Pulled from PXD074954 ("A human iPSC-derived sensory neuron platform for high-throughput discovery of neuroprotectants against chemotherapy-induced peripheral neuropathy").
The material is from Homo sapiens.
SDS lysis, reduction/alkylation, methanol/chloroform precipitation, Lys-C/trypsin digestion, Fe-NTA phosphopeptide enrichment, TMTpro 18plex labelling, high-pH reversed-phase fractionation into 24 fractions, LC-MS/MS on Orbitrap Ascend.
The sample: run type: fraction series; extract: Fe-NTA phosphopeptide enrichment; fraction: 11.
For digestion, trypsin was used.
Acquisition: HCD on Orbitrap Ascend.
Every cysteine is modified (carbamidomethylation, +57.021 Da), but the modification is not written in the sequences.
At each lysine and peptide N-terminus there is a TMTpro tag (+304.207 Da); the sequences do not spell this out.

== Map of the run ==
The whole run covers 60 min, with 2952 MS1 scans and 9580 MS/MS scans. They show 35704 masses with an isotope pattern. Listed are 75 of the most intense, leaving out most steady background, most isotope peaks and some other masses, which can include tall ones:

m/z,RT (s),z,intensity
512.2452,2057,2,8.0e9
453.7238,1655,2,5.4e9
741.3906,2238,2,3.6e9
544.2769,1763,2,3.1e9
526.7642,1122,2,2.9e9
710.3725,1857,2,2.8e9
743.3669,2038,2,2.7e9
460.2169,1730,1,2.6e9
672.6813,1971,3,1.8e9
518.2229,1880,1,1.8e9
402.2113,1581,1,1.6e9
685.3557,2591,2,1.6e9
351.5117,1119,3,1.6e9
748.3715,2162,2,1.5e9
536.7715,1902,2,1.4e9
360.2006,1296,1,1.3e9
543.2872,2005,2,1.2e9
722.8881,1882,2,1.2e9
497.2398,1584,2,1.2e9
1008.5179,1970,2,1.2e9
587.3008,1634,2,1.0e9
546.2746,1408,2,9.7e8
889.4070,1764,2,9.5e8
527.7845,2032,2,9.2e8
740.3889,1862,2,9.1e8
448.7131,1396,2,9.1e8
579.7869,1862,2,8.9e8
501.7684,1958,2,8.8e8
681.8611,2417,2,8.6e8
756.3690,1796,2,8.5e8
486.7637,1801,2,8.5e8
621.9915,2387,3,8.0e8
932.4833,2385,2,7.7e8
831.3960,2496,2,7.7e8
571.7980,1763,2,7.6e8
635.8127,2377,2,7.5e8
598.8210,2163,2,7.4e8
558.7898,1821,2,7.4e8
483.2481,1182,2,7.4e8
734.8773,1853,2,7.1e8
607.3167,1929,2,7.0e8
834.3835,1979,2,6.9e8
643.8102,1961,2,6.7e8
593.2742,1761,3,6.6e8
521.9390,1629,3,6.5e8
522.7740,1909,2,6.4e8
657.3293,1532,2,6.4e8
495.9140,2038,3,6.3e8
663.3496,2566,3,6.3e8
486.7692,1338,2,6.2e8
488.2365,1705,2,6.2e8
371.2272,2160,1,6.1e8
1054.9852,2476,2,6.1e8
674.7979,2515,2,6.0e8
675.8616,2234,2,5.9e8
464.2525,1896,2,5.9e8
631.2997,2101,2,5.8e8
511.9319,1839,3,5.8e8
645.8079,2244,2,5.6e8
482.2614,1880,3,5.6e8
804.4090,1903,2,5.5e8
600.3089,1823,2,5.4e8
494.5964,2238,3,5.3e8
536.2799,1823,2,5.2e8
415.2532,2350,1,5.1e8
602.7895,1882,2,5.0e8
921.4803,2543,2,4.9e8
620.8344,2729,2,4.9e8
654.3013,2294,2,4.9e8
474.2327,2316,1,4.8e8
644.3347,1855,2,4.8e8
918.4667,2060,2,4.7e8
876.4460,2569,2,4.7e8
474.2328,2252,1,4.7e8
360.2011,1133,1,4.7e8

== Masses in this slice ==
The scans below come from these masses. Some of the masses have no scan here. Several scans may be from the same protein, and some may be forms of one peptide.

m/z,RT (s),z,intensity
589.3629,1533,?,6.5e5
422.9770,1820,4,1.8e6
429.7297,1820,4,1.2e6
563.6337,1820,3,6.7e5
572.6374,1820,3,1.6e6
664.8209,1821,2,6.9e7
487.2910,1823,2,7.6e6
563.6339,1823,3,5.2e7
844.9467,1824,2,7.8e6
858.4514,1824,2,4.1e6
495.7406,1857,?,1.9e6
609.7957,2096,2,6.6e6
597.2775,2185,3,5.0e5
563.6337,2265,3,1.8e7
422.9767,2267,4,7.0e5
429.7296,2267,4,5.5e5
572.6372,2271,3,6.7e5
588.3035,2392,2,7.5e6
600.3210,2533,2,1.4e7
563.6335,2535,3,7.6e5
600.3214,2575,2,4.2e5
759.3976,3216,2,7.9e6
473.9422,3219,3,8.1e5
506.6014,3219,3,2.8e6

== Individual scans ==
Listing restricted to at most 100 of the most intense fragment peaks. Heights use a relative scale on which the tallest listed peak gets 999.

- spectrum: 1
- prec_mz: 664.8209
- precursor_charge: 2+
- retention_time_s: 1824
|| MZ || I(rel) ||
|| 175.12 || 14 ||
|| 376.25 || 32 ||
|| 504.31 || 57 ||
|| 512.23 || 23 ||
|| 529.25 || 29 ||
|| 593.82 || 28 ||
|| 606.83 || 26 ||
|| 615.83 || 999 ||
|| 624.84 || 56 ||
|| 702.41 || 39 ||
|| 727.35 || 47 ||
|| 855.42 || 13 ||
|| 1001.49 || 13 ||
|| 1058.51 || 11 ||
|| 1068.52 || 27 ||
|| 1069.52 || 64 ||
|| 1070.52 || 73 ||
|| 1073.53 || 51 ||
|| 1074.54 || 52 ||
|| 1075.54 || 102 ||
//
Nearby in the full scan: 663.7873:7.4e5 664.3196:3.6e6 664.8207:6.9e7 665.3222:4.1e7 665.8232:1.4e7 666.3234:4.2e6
Identified fragments: 175.12 (y1 +R); 376.25 (b1 +A); 504.31 (b2 +Q); 702.41 (b4 +PT); 529.25 (y5-98); 727.35 (y7-98); 855.42 (y8-98); 615.83 (precursor-98^2)
Top candidate: AQPTPGMS[Phospho]R, probable
From: Protein AHNAK2 (AHNAK2, Q8IVF2)

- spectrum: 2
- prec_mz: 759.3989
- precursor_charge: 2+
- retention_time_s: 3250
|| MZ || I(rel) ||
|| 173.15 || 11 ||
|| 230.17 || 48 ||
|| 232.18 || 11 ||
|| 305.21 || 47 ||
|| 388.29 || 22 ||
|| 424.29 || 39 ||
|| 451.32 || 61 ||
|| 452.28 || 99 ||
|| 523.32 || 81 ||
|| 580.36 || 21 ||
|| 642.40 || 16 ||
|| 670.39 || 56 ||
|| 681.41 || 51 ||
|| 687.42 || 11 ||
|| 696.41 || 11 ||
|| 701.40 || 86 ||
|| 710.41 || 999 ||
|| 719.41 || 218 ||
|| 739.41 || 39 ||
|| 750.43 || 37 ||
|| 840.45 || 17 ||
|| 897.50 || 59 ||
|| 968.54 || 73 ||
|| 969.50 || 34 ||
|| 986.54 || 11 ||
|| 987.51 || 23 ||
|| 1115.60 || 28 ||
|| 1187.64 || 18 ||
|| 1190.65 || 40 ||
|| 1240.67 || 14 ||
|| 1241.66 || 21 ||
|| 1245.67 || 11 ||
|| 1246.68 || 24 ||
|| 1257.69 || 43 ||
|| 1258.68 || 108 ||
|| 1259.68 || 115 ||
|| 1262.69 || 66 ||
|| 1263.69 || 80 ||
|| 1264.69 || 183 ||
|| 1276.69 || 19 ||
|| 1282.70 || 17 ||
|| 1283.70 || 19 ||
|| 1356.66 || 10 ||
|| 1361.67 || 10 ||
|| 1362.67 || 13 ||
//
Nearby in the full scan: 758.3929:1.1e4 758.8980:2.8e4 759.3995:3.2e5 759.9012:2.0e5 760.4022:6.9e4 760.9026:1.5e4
Identified fragments: 451.32 (y1 +K); 580.36 (y2 +E); 681.41 (y3 +T); 452.28 (b1 +F); 523.32 (b2 +A); 670.39 (b3 +F); 750.43 (y4-98); 897.50 (y5-98); 968.54 (y6-98); 739.41 (b4-98); 840.45 (b5-98); 969.50 (b6-98); 424.29 (a1); 642.40 (a3); 710.41 (precursor-98^2); 305.21 (intact tag)
Top candidate: FAFS[Phospho]TEK, confident
From: Protein AHNAK2 (AHNAK2, Q8IVF2)

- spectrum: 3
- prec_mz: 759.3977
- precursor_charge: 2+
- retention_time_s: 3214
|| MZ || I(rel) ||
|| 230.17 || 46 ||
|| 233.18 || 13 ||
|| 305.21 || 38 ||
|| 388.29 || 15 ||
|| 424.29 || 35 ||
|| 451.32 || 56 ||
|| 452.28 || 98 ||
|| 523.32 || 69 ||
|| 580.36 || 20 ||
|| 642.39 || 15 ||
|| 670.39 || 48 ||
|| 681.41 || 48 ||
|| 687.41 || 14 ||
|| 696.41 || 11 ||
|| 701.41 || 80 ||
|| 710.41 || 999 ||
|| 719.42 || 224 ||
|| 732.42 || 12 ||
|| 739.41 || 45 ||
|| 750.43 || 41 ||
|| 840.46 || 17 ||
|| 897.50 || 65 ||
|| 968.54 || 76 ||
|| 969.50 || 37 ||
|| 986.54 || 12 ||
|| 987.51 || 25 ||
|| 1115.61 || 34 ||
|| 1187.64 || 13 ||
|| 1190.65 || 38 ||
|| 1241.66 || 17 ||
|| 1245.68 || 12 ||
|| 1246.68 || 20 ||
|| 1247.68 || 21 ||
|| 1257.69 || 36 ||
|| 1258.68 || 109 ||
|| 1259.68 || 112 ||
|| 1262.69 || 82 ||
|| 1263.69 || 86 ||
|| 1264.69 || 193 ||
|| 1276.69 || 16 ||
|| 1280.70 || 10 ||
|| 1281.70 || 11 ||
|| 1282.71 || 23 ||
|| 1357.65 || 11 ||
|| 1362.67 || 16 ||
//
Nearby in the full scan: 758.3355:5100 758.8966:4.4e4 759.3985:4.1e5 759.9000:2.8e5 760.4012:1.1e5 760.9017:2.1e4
Same precursor as scan 2. Shared peaks include scan 2's b1, b2, b3, y1, y2 and y3.
Identified fragments: 451.32 (y1 +K); 580.36 (y2 +E); 681.41 (y3 +T); 452.28 (b1 +F); 523.32 (b2 +A); 670.39 (b3 +F); 750.43 (y4-98); 897.50 (y5-98); 968.54 (y6-98); 739.41 (b4-98); 840.46 (b5-98); 969.50 (b6-98); 424.29 (a1); 642.39 (a3); 710.41 (precursor-98^2); 305.21 (intact tag)
Top candidate: FAFS[Phospho]TEK, confident
From: Protein AHNAK2 (AHNAK2, Q8IVF2)

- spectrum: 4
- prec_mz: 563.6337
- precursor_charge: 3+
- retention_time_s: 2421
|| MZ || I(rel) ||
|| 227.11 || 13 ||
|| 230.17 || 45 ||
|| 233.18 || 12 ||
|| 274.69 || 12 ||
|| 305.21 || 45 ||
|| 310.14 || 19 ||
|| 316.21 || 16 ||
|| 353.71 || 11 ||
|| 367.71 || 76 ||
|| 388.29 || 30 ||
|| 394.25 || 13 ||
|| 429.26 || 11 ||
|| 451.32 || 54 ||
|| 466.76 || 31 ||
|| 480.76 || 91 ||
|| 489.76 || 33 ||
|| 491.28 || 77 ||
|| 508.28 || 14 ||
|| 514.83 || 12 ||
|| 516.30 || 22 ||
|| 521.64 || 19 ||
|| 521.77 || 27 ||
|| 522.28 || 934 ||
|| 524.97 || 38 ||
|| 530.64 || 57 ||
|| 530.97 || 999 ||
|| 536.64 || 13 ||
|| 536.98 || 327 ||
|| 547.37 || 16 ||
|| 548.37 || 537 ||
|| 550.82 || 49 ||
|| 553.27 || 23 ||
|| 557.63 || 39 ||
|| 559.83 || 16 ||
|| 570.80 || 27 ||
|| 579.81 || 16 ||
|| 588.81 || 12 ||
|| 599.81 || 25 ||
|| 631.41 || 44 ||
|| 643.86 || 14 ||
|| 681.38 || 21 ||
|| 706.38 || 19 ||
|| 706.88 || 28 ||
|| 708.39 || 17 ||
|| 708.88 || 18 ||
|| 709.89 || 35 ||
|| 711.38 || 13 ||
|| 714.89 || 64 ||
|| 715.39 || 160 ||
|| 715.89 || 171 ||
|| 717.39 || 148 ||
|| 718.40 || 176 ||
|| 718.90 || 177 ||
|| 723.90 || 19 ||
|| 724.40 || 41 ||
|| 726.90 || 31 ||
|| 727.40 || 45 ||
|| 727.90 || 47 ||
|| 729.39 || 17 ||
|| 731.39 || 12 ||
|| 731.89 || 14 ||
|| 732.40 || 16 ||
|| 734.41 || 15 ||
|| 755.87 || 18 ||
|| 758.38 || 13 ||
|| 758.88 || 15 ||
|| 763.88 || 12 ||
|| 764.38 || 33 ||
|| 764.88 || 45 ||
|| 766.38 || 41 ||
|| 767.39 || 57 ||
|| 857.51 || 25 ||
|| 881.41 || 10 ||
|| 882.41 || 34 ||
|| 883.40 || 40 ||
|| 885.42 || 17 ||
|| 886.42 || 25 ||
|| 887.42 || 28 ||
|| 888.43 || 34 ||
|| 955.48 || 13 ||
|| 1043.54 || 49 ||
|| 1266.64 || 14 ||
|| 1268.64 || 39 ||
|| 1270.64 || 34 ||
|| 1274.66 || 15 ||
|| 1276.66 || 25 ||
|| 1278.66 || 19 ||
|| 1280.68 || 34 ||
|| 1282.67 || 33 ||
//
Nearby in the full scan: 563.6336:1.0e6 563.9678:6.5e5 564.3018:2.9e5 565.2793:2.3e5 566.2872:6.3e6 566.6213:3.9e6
Identified fragments: 451.32 (y1 +K); 548.37 (y2 +P); 274.69 (y2^2); 729.39 (y3 +T[Phospho]); 955.48 (y5 +PE); 599.81 (y7^2 +SR); 491.28 (b2 +GE); 734.41 (b4 +SR); 367.71 (b4^2); 480.76 (b6^2 +PE); 631.41 (y3-98); 711.38 (y3-18); 316.21 (y3-98^2); 857.51 (y5-98); 429.26 (y5-98^2); 550.82 (y7-98^2); 1043.54 (b7-98); 522.28 (b7-98^2); 570.80 (b8-98^2); 530.97 (precursor-98^3); 557.63 (precursor-18^3); 305.21 (intact tag)
Top candidate: GESRPET[Phospho]PK, confident
From: Nipped-B-like protein (NIPBL, Q6KC79)

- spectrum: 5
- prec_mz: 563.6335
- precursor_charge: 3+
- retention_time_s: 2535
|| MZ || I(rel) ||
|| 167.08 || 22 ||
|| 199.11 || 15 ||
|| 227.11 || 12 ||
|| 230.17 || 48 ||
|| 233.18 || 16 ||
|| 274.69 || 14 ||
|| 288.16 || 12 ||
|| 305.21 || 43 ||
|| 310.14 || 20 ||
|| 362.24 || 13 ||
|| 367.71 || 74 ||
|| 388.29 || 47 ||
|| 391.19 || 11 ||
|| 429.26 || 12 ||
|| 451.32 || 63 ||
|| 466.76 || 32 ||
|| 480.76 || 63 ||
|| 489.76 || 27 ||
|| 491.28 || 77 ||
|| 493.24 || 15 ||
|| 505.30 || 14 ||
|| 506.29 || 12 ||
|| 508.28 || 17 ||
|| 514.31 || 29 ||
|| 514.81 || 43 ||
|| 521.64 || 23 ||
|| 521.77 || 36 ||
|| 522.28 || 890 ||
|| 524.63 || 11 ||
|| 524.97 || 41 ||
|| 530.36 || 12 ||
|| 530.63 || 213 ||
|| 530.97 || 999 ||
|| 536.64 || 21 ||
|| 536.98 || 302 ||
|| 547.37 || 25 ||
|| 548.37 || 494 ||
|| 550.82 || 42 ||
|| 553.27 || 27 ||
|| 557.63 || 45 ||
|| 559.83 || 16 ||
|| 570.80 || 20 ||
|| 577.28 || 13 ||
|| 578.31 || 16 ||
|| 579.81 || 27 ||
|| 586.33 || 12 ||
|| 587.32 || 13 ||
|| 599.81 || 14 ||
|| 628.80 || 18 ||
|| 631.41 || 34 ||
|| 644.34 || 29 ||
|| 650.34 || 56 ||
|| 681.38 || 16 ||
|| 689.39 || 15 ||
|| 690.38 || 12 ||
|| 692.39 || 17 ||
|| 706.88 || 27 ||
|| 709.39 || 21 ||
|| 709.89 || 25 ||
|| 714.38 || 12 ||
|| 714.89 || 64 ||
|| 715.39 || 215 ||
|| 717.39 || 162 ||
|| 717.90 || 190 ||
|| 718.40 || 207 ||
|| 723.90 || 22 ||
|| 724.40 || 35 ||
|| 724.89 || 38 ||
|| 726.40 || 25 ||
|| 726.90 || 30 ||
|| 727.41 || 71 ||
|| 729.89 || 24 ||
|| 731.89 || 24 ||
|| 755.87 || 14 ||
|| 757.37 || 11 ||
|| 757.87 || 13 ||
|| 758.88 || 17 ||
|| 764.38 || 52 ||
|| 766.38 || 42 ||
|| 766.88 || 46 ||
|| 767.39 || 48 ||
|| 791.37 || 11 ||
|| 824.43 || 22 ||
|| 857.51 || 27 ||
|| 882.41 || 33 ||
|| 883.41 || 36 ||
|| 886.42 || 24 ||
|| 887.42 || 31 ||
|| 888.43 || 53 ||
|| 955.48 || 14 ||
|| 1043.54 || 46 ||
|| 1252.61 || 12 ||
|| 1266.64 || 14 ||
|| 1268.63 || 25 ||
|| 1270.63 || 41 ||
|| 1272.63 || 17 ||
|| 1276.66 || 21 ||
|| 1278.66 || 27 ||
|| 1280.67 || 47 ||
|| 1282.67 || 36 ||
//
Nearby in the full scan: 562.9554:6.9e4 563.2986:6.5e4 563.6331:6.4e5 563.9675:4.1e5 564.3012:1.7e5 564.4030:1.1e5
Same precursor as scan 4, but 2 min later. The peaks in common include scan 4's b2, b4^2, b6^2, y1, y2, y2^2, y5 and y7^2.
Identified fragments: 451.32 (y1 +K); 548.37 (y2 +P); 274.69 (y2^2); 955.48 (y5 +PET[Phospho]); 599.81 (y7^2 +SR); 362.24 (b1 +G); 491.28 (b2 +E); 578.31 (b3 +S); 367.71 (b4^2 +R); 480.76 (b6^2 +PE); 530.36 (y2-18); 631.41 (y3-98); 857.51 (y5-98); 429.26 (y5-98^2); 550.82 (y7-98^2); 1043.54 (b7-98); 522.28 (b7-98^2); 570.80 (b8-98^2); 530.97 (precursor-98^3); 557.63 (precursor-18^3); 305.21 (intact tag)
Top candidate: GESRPET[Phospho]PK, confident
From: Nipped-B-like protein (NIPBL, Q6KC79)

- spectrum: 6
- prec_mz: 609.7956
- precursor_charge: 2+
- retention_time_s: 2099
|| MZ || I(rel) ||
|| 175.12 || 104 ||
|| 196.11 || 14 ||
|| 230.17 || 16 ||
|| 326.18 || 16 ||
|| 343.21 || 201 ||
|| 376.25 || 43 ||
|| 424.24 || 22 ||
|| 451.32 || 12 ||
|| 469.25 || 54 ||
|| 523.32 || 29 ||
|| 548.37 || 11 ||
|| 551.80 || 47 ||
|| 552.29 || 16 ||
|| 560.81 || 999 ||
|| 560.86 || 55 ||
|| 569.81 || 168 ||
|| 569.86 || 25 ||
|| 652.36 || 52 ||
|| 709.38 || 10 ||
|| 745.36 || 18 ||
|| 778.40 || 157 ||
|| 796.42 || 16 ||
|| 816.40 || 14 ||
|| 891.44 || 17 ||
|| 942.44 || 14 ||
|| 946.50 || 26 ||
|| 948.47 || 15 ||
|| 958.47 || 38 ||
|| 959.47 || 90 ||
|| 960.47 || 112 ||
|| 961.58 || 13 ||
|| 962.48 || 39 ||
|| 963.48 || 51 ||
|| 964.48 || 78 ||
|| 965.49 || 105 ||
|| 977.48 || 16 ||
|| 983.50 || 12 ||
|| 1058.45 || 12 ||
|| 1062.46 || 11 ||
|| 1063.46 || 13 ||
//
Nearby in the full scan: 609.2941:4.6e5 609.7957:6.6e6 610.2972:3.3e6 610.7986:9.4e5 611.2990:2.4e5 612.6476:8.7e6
Identified fragments: 175.12 (y1 +R); 343.21 (y3 +PA); 376.25 (b1 +A); 523.32 (b2 +F); 652.36 (b3 +E); 709.38 (b4 +G); 326.18 (y3-17); 469.25 (y5-98); 745.36 (y7-98); 778.40 (b5-98); 560.81 (precursor-98^2)
Top candidate: AFEGS[Phospho]PAR, confident
From: Chromodomain-helicase-DNA-binding protein 6 (CHD6, Q8TD26)

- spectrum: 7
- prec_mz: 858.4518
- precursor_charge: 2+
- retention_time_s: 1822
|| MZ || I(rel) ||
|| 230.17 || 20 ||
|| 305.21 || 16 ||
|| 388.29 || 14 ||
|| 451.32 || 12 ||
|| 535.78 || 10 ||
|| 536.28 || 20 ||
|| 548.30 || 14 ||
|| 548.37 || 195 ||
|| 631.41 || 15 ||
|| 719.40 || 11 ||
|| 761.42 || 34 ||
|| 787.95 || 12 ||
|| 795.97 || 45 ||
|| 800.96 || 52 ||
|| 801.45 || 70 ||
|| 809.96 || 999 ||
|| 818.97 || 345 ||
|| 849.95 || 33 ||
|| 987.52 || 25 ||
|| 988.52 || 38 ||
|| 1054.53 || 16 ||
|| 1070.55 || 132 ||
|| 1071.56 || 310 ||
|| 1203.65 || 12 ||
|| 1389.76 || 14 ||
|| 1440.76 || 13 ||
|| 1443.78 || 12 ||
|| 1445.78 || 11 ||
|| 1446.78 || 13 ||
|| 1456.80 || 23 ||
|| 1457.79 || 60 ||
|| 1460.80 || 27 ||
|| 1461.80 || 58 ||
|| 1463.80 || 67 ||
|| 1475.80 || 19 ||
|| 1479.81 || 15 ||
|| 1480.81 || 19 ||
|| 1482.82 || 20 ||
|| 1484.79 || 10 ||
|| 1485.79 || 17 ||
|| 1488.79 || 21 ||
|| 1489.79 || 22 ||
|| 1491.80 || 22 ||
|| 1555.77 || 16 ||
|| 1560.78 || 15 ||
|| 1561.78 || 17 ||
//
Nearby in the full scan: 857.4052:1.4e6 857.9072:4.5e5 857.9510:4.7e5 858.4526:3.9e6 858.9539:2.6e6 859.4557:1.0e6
Identified fragments: 451.32 (y1 +K); 548.37 (y2 +P); 548.30 (b2 +NE); 761.42 (b4 +GR); 987.52 (b6 +PE); 631.41 (y3-98); 1070.55 (b7-98); 535.78 (b7-98^2); 305.21 (intact tag)
Top candidate: NEGRPET[Phospho]PK, confident
From: Nipped-B-like protein (NIPBL, Q6KC79)

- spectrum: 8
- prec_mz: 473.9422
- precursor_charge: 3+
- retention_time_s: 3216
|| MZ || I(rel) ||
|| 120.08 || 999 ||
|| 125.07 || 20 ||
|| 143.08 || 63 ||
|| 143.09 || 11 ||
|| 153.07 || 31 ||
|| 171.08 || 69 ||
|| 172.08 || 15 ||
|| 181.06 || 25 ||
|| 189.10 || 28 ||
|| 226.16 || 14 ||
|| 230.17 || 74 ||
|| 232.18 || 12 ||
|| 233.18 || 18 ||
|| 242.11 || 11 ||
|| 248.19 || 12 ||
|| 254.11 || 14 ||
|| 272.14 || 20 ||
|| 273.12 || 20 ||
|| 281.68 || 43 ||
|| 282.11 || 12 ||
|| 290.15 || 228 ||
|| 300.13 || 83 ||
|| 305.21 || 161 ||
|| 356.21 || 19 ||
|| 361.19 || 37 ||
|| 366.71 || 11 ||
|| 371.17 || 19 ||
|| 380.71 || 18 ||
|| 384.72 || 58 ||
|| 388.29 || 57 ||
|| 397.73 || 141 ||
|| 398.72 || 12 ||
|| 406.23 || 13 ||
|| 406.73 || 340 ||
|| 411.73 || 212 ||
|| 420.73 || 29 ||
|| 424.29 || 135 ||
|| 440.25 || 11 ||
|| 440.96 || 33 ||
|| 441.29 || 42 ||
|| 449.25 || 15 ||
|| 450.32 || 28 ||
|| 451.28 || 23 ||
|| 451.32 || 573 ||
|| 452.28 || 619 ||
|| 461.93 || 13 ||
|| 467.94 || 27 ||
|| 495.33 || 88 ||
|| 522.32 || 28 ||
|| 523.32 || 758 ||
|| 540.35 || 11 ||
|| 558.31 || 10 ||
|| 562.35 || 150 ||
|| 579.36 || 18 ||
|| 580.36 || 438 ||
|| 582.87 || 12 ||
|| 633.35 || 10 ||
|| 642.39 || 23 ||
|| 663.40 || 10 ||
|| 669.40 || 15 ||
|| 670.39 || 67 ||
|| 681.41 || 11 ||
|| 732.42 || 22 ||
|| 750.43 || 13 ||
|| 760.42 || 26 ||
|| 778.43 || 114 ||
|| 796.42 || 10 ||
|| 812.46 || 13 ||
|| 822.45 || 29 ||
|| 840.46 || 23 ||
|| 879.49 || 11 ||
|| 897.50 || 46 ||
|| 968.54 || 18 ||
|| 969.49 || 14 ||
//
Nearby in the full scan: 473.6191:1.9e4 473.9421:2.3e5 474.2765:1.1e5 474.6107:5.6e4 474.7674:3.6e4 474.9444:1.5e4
Against scan 3, the neutral mass is about 97.98 Da lighter. Shared peaks include scan 3's b1, b2, b3, y1, y2 and y3.
Identified fragments: 451.32 (y1 +K); 226.16 (y1^2); 580.36 (y2 +E); 681.41 (y3 +T); 750.43 (y4 +S[Dehydrated]); 897.50 (y5 +F); 449.25 (y5^2); 968.54 (y6 +A); 452.28 (b1 +F); 523.32 (b2 +A); 670.39 (b3 +F); 840.46 (b5 +S[Dehydrated]T); 969.49 (b6 +E); 562.35 (y2-18); 281.68 (y2-18^2); 663.40 (y3-18); 732.42 (y4-18); 366.71 (y4-18^2); 879.49 (y5-18); 440.25 (y5-18^2); 822.45 (b5-18); 424.29 (a1); 495.33 (a2); 642.39 (a3); 812.46 (a5); 467.94 (precursor-18^3); 143.08 (internal S[Dehydrated]T-28); 153.07 (internal S[Dehydrated]T-18); 171.08 (internal S[Dehydrated]T); 120.08 (imm(F)); 305.21 (intact tag)
Top candidate: FAFS[Dehydrated]TEK, probable
From: Protein AHNAK2 (AHNAK2, Q8IVF2)

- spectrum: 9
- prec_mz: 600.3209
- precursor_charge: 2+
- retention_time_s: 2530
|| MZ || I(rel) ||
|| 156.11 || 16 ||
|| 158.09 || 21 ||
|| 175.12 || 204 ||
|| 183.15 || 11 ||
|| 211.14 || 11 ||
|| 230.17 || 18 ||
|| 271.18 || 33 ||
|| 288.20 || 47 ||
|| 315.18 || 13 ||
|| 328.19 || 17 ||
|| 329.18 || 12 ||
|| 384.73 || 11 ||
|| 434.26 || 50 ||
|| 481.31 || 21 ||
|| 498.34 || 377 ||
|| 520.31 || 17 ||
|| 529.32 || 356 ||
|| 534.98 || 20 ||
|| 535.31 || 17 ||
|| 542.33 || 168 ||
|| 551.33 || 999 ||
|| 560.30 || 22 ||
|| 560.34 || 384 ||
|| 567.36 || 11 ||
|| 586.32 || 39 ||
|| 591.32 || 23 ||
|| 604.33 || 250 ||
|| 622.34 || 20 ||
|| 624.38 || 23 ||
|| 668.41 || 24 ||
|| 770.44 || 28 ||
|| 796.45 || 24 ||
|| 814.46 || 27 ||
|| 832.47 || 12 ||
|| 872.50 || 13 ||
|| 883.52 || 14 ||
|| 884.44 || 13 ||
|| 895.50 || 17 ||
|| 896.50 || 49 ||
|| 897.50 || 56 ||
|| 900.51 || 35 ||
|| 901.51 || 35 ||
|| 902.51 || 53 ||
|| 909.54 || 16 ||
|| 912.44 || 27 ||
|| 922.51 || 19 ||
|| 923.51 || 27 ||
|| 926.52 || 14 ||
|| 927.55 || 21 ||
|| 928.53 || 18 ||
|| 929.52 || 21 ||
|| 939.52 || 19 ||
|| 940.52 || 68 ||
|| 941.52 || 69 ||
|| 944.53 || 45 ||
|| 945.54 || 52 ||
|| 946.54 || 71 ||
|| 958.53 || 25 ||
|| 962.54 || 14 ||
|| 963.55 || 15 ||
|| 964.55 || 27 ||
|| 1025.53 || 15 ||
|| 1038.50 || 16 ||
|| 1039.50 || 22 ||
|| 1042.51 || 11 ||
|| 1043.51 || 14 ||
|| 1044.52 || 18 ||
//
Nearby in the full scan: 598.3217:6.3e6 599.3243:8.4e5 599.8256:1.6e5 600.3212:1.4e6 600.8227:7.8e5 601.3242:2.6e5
Identified fragments: 175.12 (y1 +R); 288.20 (y2 +L); 498.34 (y4 +PL); 434.26 (b1 +E); 535.31 (b2 +T); 912.44 (b5 +S[Phospho]PL); 1025.53 (b6 +L); 158.09 (y1-17); 271.18 (y2-17); 481.31 (y4-17); 567.36 (y5-98); 668.41 (y6-98); 604.33 (b3-98); 814.46 (b5-98); 927.55 (b6-98); 551.33 (precursor-98^2); 591.32 (precursor-18^2); 183.15 (internal PL-28); 211.14 (internal PL)
Top candidate: ETS[Phospho]PLLR, likely; else ETS[Phospho]PLIR, unlikely
From: Diphosphomevalonate decarboxylase (MVD, P53602) (or a close relative)

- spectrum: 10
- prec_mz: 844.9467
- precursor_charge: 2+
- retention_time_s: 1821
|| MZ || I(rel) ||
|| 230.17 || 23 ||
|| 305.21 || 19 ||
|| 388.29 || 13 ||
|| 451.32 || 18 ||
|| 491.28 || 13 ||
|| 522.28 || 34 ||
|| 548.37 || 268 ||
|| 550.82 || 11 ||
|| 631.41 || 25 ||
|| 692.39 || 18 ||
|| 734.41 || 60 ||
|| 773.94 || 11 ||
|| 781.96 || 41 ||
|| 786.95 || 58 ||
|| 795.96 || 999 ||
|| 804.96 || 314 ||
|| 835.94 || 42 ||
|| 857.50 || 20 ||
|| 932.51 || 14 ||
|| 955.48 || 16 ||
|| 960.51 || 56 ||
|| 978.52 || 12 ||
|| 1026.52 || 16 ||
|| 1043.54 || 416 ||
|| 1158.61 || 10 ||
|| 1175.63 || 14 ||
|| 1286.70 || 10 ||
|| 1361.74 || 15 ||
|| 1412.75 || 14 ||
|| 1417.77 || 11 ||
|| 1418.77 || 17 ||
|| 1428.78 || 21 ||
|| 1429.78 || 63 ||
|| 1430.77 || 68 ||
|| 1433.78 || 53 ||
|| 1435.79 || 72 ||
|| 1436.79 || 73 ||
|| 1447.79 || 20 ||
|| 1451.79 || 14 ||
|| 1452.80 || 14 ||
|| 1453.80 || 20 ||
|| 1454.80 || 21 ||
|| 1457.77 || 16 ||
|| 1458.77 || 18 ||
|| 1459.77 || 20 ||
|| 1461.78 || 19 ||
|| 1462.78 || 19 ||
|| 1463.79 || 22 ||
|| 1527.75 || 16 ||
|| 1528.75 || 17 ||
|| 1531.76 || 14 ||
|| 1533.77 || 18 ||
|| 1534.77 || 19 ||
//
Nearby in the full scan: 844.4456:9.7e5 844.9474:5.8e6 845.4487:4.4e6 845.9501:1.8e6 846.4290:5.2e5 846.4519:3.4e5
The same neutral mass as scan 5, at another charge, but 12 min earlier. Recurring here: that scan's b2, y1, y2 and y5.
Identified fragments: 451.32 (y1 +K); 548.37 (y2 +P); 955.48 (y5 +PET[Phospho]); 491.28 (b2 +GE); 734.41 (b4 +SR); 960.51 (b6 +PE); 631.41 (y3-98); 857.50 (y5-98); 550.82 (y7-98^2); 1043.54 (b7-98); 522.28 (b7-98^2); 932.51 (a6); 795.96 (precursor-98^2); 835.94 (precursor-18^2); 305.21 (intact tag)
Top candidate: GESRPET[Phospho]PK, confident
From: Nipped-B-like protein (NIPBL, Q6KC79)

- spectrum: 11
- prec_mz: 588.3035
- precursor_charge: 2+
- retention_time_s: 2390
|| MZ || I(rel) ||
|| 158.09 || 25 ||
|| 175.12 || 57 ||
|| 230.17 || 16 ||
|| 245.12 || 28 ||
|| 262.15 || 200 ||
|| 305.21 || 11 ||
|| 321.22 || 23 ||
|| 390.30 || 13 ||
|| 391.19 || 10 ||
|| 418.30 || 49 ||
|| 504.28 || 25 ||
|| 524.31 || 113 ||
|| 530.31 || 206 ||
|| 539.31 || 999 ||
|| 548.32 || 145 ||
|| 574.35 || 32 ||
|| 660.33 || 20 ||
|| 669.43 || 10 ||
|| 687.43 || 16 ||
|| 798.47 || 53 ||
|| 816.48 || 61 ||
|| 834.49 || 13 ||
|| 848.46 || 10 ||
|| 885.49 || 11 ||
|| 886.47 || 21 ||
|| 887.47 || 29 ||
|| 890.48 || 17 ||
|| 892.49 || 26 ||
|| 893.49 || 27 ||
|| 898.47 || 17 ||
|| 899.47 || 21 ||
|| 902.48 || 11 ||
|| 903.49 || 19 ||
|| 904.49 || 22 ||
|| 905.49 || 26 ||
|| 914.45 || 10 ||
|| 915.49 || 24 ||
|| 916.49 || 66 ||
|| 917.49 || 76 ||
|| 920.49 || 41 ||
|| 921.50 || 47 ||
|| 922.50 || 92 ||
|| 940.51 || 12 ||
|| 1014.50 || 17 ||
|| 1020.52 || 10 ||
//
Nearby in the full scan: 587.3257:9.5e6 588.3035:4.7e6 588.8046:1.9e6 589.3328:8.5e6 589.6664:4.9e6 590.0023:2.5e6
Identified fragments: 175.12 (y1 +R); 262.15 (y2 +S); 391.19 (y3 +E); 504.28 (y4 +L); 418.30 (b1 +I); 914.45 (b5); 158.09 (y1-17); 245.12 (y2-17); 660.33 (y6-98); 574.35 (b3-98); 687.43 (b4-98); 816.48 (b5-98); 390.30 (a1); 539.31 (precursor-98^2); 305.21 (intact tag)
Top candidate: ISS[Phospho]LESR, possible; else IS[Phospho]SLESR, possible
From: Synaptotagmin-17 (SYT17, Q9BSW7)

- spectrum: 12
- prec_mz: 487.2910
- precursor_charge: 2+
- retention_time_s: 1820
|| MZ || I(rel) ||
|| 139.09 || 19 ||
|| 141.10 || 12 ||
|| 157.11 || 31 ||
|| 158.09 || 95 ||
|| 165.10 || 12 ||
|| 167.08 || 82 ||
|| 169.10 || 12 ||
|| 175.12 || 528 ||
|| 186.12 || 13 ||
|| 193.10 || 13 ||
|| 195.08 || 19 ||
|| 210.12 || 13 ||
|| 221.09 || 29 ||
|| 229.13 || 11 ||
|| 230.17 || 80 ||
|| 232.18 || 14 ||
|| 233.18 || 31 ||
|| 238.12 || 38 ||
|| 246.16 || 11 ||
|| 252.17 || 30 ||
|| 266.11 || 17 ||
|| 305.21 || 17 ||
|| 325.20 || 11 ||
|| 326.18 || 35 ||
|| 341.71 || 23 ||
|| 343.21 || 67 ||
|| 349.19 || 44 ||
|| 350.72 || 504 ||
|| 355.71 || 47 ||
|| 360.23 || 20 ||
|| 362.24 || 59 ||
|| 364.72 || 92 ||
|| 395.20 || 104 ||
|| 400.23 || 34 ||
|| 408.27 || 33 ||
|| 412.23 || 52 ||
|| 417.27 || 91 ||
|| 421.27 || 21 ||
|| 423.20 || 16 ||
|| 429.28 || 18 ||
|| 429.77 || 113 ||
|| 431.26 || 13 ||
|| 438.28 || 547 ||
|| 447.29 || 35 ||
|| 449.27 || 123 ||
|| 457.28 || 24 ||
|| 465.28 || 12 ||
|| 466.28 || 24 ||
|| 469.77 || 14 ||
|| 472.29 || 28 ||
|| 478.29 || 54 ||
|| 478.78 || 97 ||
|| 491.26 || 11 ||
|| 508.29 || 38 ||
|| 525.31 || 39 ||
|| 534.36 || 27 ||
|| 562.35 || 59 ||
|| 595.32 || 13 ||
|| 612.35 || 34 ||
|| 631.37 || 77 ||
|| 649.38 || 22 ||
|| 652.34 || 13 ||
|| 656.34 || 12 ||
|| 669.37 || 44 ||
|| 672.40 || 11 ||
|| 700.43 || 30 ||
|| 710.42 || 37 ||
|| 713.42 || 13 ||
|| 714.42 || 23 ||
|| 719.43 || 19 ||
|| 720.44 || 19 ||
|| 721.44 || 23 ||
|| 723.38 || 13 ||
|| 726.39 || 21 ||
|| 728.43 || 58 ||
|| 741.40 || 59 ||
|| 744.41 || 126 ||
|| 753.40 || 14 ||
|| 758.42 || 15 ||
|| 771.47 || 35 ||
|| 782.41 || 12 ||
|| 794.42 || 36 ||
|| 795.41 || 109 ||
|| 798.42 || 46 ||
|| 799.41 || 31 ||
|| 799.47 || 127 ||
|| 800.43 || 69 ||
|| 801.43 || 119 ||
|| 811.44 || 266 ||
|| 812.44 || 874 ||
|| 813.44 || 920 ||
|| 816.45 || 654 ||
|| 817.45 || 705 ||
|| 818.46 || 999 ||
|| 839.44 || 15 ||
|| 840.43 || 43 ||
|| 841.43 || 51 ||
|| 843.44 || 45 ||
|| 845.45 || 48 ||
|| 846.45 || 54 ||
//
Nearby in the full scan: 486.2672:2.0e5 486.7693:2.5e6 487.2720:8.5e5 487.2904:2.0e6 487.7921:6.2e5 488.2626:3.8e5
Identified fragments: 175.12 (y1 +R); 246.16 (y2 +A); 343.21 (y3 +P); 412.23 (y4 +S[Dehydrated]); 525.31 (y5 +L); 612.35 (y6 +S); 362.24 (b1 +G); 449.27 (b2 +S); 562.35 (b3 +L); 631.37 (b4 +S[Dehydrated]); 728.43 (b5 +P); 157.11 (y1-18); 158.09 (y1-17); 229.13 (y2-17); 325.20 (y3-18); 326.18 (y3-17); 395.20 (y4-17); 508.29 (y5-17); 595.32 (y6-17); 431.26 (b2-18); 710.42 (b5-18); 421.27 (a2); 534.36 (a3); 700.43 (a5); 478.29 (precursor-18^2); 478.78 (precursor-17^2); 305.21 (intact tag)
Top candidate: GSLS[Dehydrated]PAR, probable
From: Zinc finger protein 609 (ZNF609, O15014) (or a close relative)

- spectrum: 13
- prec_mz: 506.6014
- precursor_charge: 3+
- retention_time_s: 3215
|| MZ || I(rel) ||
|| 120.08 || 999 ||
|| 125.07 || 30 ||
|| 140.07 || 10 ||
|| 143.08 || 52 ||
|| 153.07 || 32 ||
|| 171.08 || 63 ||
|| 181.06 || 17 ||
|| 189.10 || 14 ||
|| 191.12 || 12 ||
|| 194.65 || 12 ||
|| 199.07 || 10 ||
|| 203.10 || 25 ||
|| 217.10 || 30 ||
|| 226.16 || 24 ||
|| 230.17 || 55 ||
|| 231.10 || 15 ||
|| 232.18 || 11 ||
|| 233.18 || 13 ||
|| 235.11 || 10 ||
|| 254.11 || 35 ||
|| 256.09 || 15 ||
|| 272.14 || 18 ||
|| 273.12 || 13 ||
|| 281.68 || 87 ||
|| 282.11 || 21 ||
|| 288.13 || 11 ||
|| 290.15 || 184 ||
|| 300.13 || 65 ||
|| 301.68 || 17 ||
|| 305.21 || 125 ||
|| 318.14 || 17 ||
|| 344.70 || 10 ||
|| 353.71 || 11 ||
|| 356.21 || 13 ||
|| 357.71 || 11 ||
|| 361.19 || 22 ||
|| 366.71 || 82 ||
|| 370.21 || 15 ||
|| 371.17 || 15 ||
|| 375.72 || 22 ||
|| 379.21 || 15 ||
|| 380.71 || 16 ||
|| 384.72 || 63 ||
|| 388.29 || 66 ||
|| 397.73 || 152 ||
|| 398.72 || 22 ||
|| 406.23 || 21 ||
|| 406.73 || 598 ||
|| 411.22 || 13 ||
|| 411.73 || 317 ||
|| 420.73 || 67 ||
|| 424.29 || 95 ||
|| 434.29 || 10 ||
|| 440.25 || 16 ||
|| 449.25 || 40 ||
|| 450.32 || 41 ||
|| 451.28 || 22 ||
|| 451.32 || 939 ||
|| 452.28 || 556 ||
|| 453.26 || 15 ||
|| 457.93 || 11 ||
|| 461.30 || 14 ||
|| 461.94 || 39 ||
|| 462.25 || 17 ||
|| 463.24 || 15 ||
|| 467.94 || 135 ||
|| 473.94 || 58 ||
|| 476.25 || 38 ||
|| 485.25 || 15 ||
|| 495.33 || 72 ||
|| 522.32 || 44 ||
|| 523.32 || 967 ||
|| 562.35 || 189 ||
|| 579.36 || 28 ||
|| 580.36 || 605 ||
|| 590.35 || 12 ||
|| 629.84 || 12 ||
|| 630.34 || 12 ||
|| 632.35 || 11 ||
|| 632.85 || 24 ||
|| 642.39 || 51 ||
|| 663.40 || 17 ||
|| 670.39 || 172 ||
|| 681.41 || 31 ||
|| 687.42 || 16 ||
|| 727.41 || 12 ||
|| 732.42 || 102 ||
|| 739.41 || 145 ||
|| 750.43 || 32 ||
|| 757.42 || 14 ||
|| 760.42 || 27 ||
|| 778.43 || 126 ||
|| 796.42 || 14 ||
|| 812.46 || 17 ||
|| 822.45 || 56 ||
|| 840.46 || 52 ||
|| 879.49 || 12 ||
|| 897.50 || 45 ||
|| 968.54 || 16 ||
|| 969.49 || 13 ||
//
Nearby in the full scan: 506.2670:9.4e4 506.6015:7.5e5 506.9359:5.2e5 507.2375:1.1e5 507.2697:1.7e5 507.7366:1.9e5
Same neutral mass as scan 2, in a different charge state. Recurring here: scan 2's b1, b2, b3, y1, y2 and y3.
Identified fragments: 451.32 (y1 +K); 226.16 (y1^2); 580.36 (y2 +E); 681.41 (y3 +T); 452.28 (b1 +F); 523.32 (b2 +A); 670.39 (b3 +F); 434.29 (y1-17); 562.35 (y2-18); 281.68 (y2-18^2); 663.40 (y3-18); 750.43 (y4-98); 375.72 (y4-98^2); 897.50 (y5-98); 449.25 (y5-98^2); 968.54 (y6-98); 739.41 (b4-98); 840.46 (b5-98); 969.49 (b6-98); 424.29 (a1); 495.33 (a2); 642.39 (a3); 473.94 (precursor-98^3); 203.10 (internal TE-28); 231.10 (internal TE); 120.08 (imm(F)); 305.21 (intact tag)
Top candidate: FAFS[Phospho]TEK, probable; else FAFST[Phospho]EK, unlikely
From: Protein AHNAK2 (AHNAK2, Q8IVF2)

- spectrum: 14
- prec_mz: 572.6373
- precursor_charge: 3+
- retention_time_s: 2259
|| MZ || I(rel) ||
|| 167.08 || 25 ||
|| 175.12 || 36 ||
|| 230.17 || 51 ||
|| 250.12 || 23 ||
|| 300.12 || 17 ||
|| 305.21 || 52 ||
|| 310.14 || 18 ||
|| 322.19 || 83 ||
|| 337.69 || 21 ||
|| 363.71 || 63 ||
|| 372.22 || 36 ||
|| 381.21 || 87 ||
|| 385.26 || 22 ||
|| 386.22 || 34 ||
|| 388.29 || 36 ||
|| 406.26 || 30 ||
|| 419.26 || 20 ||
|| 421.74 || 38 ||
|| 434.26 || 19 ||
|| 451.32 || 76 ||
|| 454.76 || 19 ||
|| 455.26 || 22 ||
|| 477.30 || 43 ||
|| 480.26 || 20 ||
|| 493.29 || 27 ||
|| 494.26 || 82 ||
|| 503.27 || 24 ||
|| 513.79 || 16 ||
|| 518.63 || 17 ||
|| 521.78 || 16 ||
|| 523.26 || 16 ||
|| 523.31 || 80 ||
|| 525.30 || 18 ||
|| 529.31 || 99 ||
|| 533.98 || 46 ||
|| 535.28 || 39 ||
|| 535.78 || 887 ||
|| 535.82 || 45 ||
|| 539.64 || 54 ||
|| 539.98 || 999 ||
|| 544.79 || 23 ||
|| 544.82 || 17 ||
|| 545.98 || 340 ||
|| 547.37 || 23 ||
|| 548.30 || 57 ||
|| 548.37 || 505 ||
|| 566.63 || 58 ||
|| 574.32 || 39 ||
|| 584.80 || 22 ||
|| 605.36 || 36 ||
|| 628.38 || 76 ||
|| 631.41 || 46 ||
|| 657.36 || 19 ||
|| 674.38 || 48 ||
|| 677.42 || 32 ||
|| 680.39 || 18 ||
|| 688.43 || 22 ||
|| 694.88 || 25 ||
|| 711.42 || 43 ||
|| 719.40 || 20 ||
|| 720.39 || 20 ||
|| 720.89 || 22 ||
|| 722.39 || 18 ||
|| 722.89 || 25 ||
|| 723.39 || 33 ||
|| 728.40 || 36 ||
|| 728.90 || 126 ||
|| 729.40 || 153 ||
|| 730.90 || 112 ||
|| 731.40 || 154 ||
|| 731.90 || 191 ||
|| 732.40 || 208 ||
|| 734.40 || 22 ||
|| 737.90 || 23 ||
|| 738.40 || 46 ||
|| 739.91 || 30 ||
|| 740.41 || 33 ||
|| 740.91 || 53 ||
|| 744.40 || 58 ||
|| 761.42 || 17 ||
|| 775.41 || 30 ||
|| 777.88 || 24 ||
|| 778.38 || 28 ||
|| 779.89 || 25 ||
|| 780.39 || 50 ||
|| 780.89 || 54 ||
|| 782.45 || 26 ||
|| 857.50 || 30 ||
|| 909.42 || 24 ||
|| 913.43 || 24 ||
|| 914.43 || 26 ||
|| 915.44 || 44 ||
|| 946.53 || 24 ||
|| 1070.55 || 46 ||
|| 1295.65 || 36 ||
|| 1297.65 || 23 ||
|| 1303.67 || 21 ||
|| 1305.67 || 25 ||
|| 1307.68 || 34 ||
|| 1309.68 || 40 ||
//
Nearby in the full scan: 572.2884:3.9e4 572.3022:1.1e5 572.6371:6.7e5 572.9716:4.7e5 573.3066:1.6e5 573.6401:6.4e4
Same neutral mass as scan 7, at another charge, but 7 min later. The peaks in common include that scan's b2, b4, y1 and y2.
Identified fragments: 451.32 (y1 +K); 548.37 (y2 +P); 584.80 (y7^2); 1297.65 (y8 +E); 419.26 (b1 +N); 548.30 (b2 +E); 761.42 (b4 +GR); 381.21 (b4^2); 494.26 (b6^2 +PE); 631.41 (y3-98); 857.50 (y5-98); 535.82 (y7-98^2); 744.40 (b4-17); 1070.55 (b7-98); 535.78 (b7-98^2); 539.98 (precursor-98^3); 566.63 (precursor-18^3); 305.21 (intact tag)
Top candidate: NEGRPET[Phospho]PK, confident
From: Nipped-B-like protein (NIPBL, Q6KC79)

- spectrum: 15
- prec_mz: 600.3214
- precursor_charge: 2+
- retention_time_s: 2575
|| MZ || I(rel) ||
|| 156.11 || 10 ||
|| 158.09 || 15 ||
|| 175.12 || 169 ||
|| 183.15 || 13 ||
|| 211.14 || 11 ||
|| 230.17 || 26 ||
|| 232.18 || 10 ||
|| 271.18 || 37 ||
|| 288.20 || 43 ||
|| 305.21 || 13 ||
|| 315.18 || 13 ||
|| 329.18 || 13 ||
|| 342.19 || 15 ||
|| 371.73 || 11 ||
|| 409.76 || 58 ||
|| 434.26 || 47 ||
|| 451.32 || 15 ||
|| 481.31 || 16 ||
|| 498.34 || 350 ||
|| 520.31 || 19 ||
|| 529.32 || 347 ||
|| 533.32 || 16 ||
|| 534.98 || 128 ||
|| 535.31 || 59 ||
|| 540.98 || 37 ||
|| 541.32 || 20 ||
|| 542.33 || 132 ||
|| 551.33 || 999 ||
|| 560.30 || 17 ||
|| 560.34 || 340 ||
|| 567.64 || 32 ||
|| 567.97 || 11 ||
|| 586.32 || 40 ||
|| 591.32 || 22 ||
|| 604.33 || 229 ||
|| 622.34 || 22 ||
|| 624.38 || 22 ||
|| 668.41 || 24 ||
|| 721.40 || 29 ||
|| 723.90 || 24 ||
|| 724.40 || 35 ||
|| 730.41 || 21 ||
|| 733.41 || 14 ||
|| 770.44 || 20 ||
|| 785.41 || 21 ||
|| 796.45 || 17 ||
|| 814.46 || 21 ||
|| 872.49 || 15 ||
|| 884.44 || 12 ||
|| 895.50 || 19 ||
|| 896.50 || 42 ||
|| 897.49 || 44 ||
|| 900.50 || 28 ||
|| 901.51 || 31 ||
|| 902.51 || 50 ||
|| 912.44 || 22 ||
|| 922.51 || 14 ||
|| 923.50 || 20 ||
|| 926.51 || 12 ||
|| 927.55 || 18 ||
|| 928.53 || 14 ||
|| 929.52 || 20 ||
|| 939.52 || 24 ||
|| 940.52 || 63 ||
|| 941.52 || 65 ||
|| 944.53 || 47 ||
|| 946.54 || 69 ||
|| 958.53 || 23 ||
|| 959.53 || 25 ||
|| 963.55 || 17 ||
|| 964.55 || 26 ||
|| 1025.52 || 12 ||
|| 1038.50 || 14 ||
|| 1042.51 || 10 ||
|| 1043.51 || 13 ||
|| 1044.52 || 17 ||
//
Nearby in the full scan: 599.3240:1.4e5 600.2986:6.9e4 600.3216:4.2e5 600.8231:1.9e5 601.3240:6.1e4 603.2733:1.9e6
Identified fragments: 175.12 (y1 +R); 288.20 (y2 +L); 498.34 (y4 +PL); 434.26 (b1 +E); 912.44 (b5); 1025.52 (b6 +L); 158.09 (y1-17); 271.18 (y2-17); 481.31 (y4-17); 668.41 (y6-98); 604.33 (b3-98); 814.46 (b5-98); 927.55 (b6-98); 884.44 (a5); 551.33 (precursor-98^2); 591.32 (precursor-18^2); 183.15 (internal PL-28); 211.14 (internal PL); 305.21 (intact tag)
Top candidate: ETS[Phospho]PLLR, likely; else ETS[Phospho]PLIR, unlikely
From: Diphosphomevalonate decarboxylase (MVD, P53602) (or a close relative)

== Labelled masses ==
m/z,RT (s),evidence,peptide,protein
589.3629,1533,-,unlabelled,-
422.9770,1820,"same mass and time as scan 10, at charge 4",GESRPET[Phospho]PK,NIPBL
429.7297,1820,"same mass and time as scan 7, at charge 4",NEGRPET[Phospho]PK,NIPBL
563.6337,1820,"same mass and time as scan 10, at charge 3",GESRPET[Phospho]PK,NIPBL
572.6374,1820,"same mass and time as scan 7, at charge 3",NEGRPET[Phospho]PK,NIPBL
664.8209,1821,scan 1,AQPTPGMS[Phospho]R,AHNAK2
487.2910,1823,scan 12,GSLS[Dehydrated]PAR,ZNF609 (or a close relative)
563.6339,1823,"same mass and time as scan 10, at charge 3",GESRPET[Phospho]PK,NIPBL
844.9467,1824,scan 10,GESRPET[Phospho]PK,NIPBL
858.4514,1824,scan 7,NEGRPET[Phospho]PK,NIPBL
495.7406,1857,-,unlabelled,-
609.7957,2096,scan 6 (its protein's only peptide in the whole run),AFEGS[Phospho]PAR,CHD6 (rests on one peptide)
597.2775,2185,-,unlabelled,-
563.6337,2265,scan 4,GESRPET[Phospho]PK,NIPBL
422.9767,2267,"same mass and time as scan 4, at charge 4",GESRPET[Phospho]PK,NIPBL
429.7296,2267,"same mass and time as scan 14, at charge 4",NEGRPET[Phospho]PK,NIPBL
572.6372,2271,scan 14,NEGRPET[Phospho]PK,NIPBL
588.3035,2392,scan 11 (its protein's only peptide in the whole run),ISS[Phospho]LESR (site uncertain),SYT17 (rests on one peptide)
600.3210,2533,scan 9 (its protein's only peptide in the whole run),ETS[Phospho]PLLR (I or L uncertain),MVD (or a close relative) (rests on one peptide)
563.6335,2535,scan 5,GESRPET[Phospho]PK,NIPBL
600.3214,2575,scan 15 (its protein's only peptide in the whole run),ETS[Phospho]PLLR (I or L uncertain),MVD (or a close relative) (rests on one peptide)
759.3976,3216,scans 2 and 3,FAFS[Phospho]TEK,AHNAK2
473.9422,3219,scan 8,FAFS[Dehydrated]TEK,AHNAK2
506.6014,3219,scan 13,FAFS[Phospho]TEK (site uncertain),AHNAK2

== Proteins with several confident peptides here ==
- Scans 1, 2, 3, 8 and 13: 2 peptides of Protein AHNAK2 (AHNAK2, Q8IVF2). These scans cover residues 440-448 and 494-500 of its 5795 residues.
- Scans 4, 5, 7, 10 and 14: 2 peptides of Nipped-B-like protein (NIPBL, Q6KC79). These scans cover residues 707-715 and 751-759 of its 2804 residues.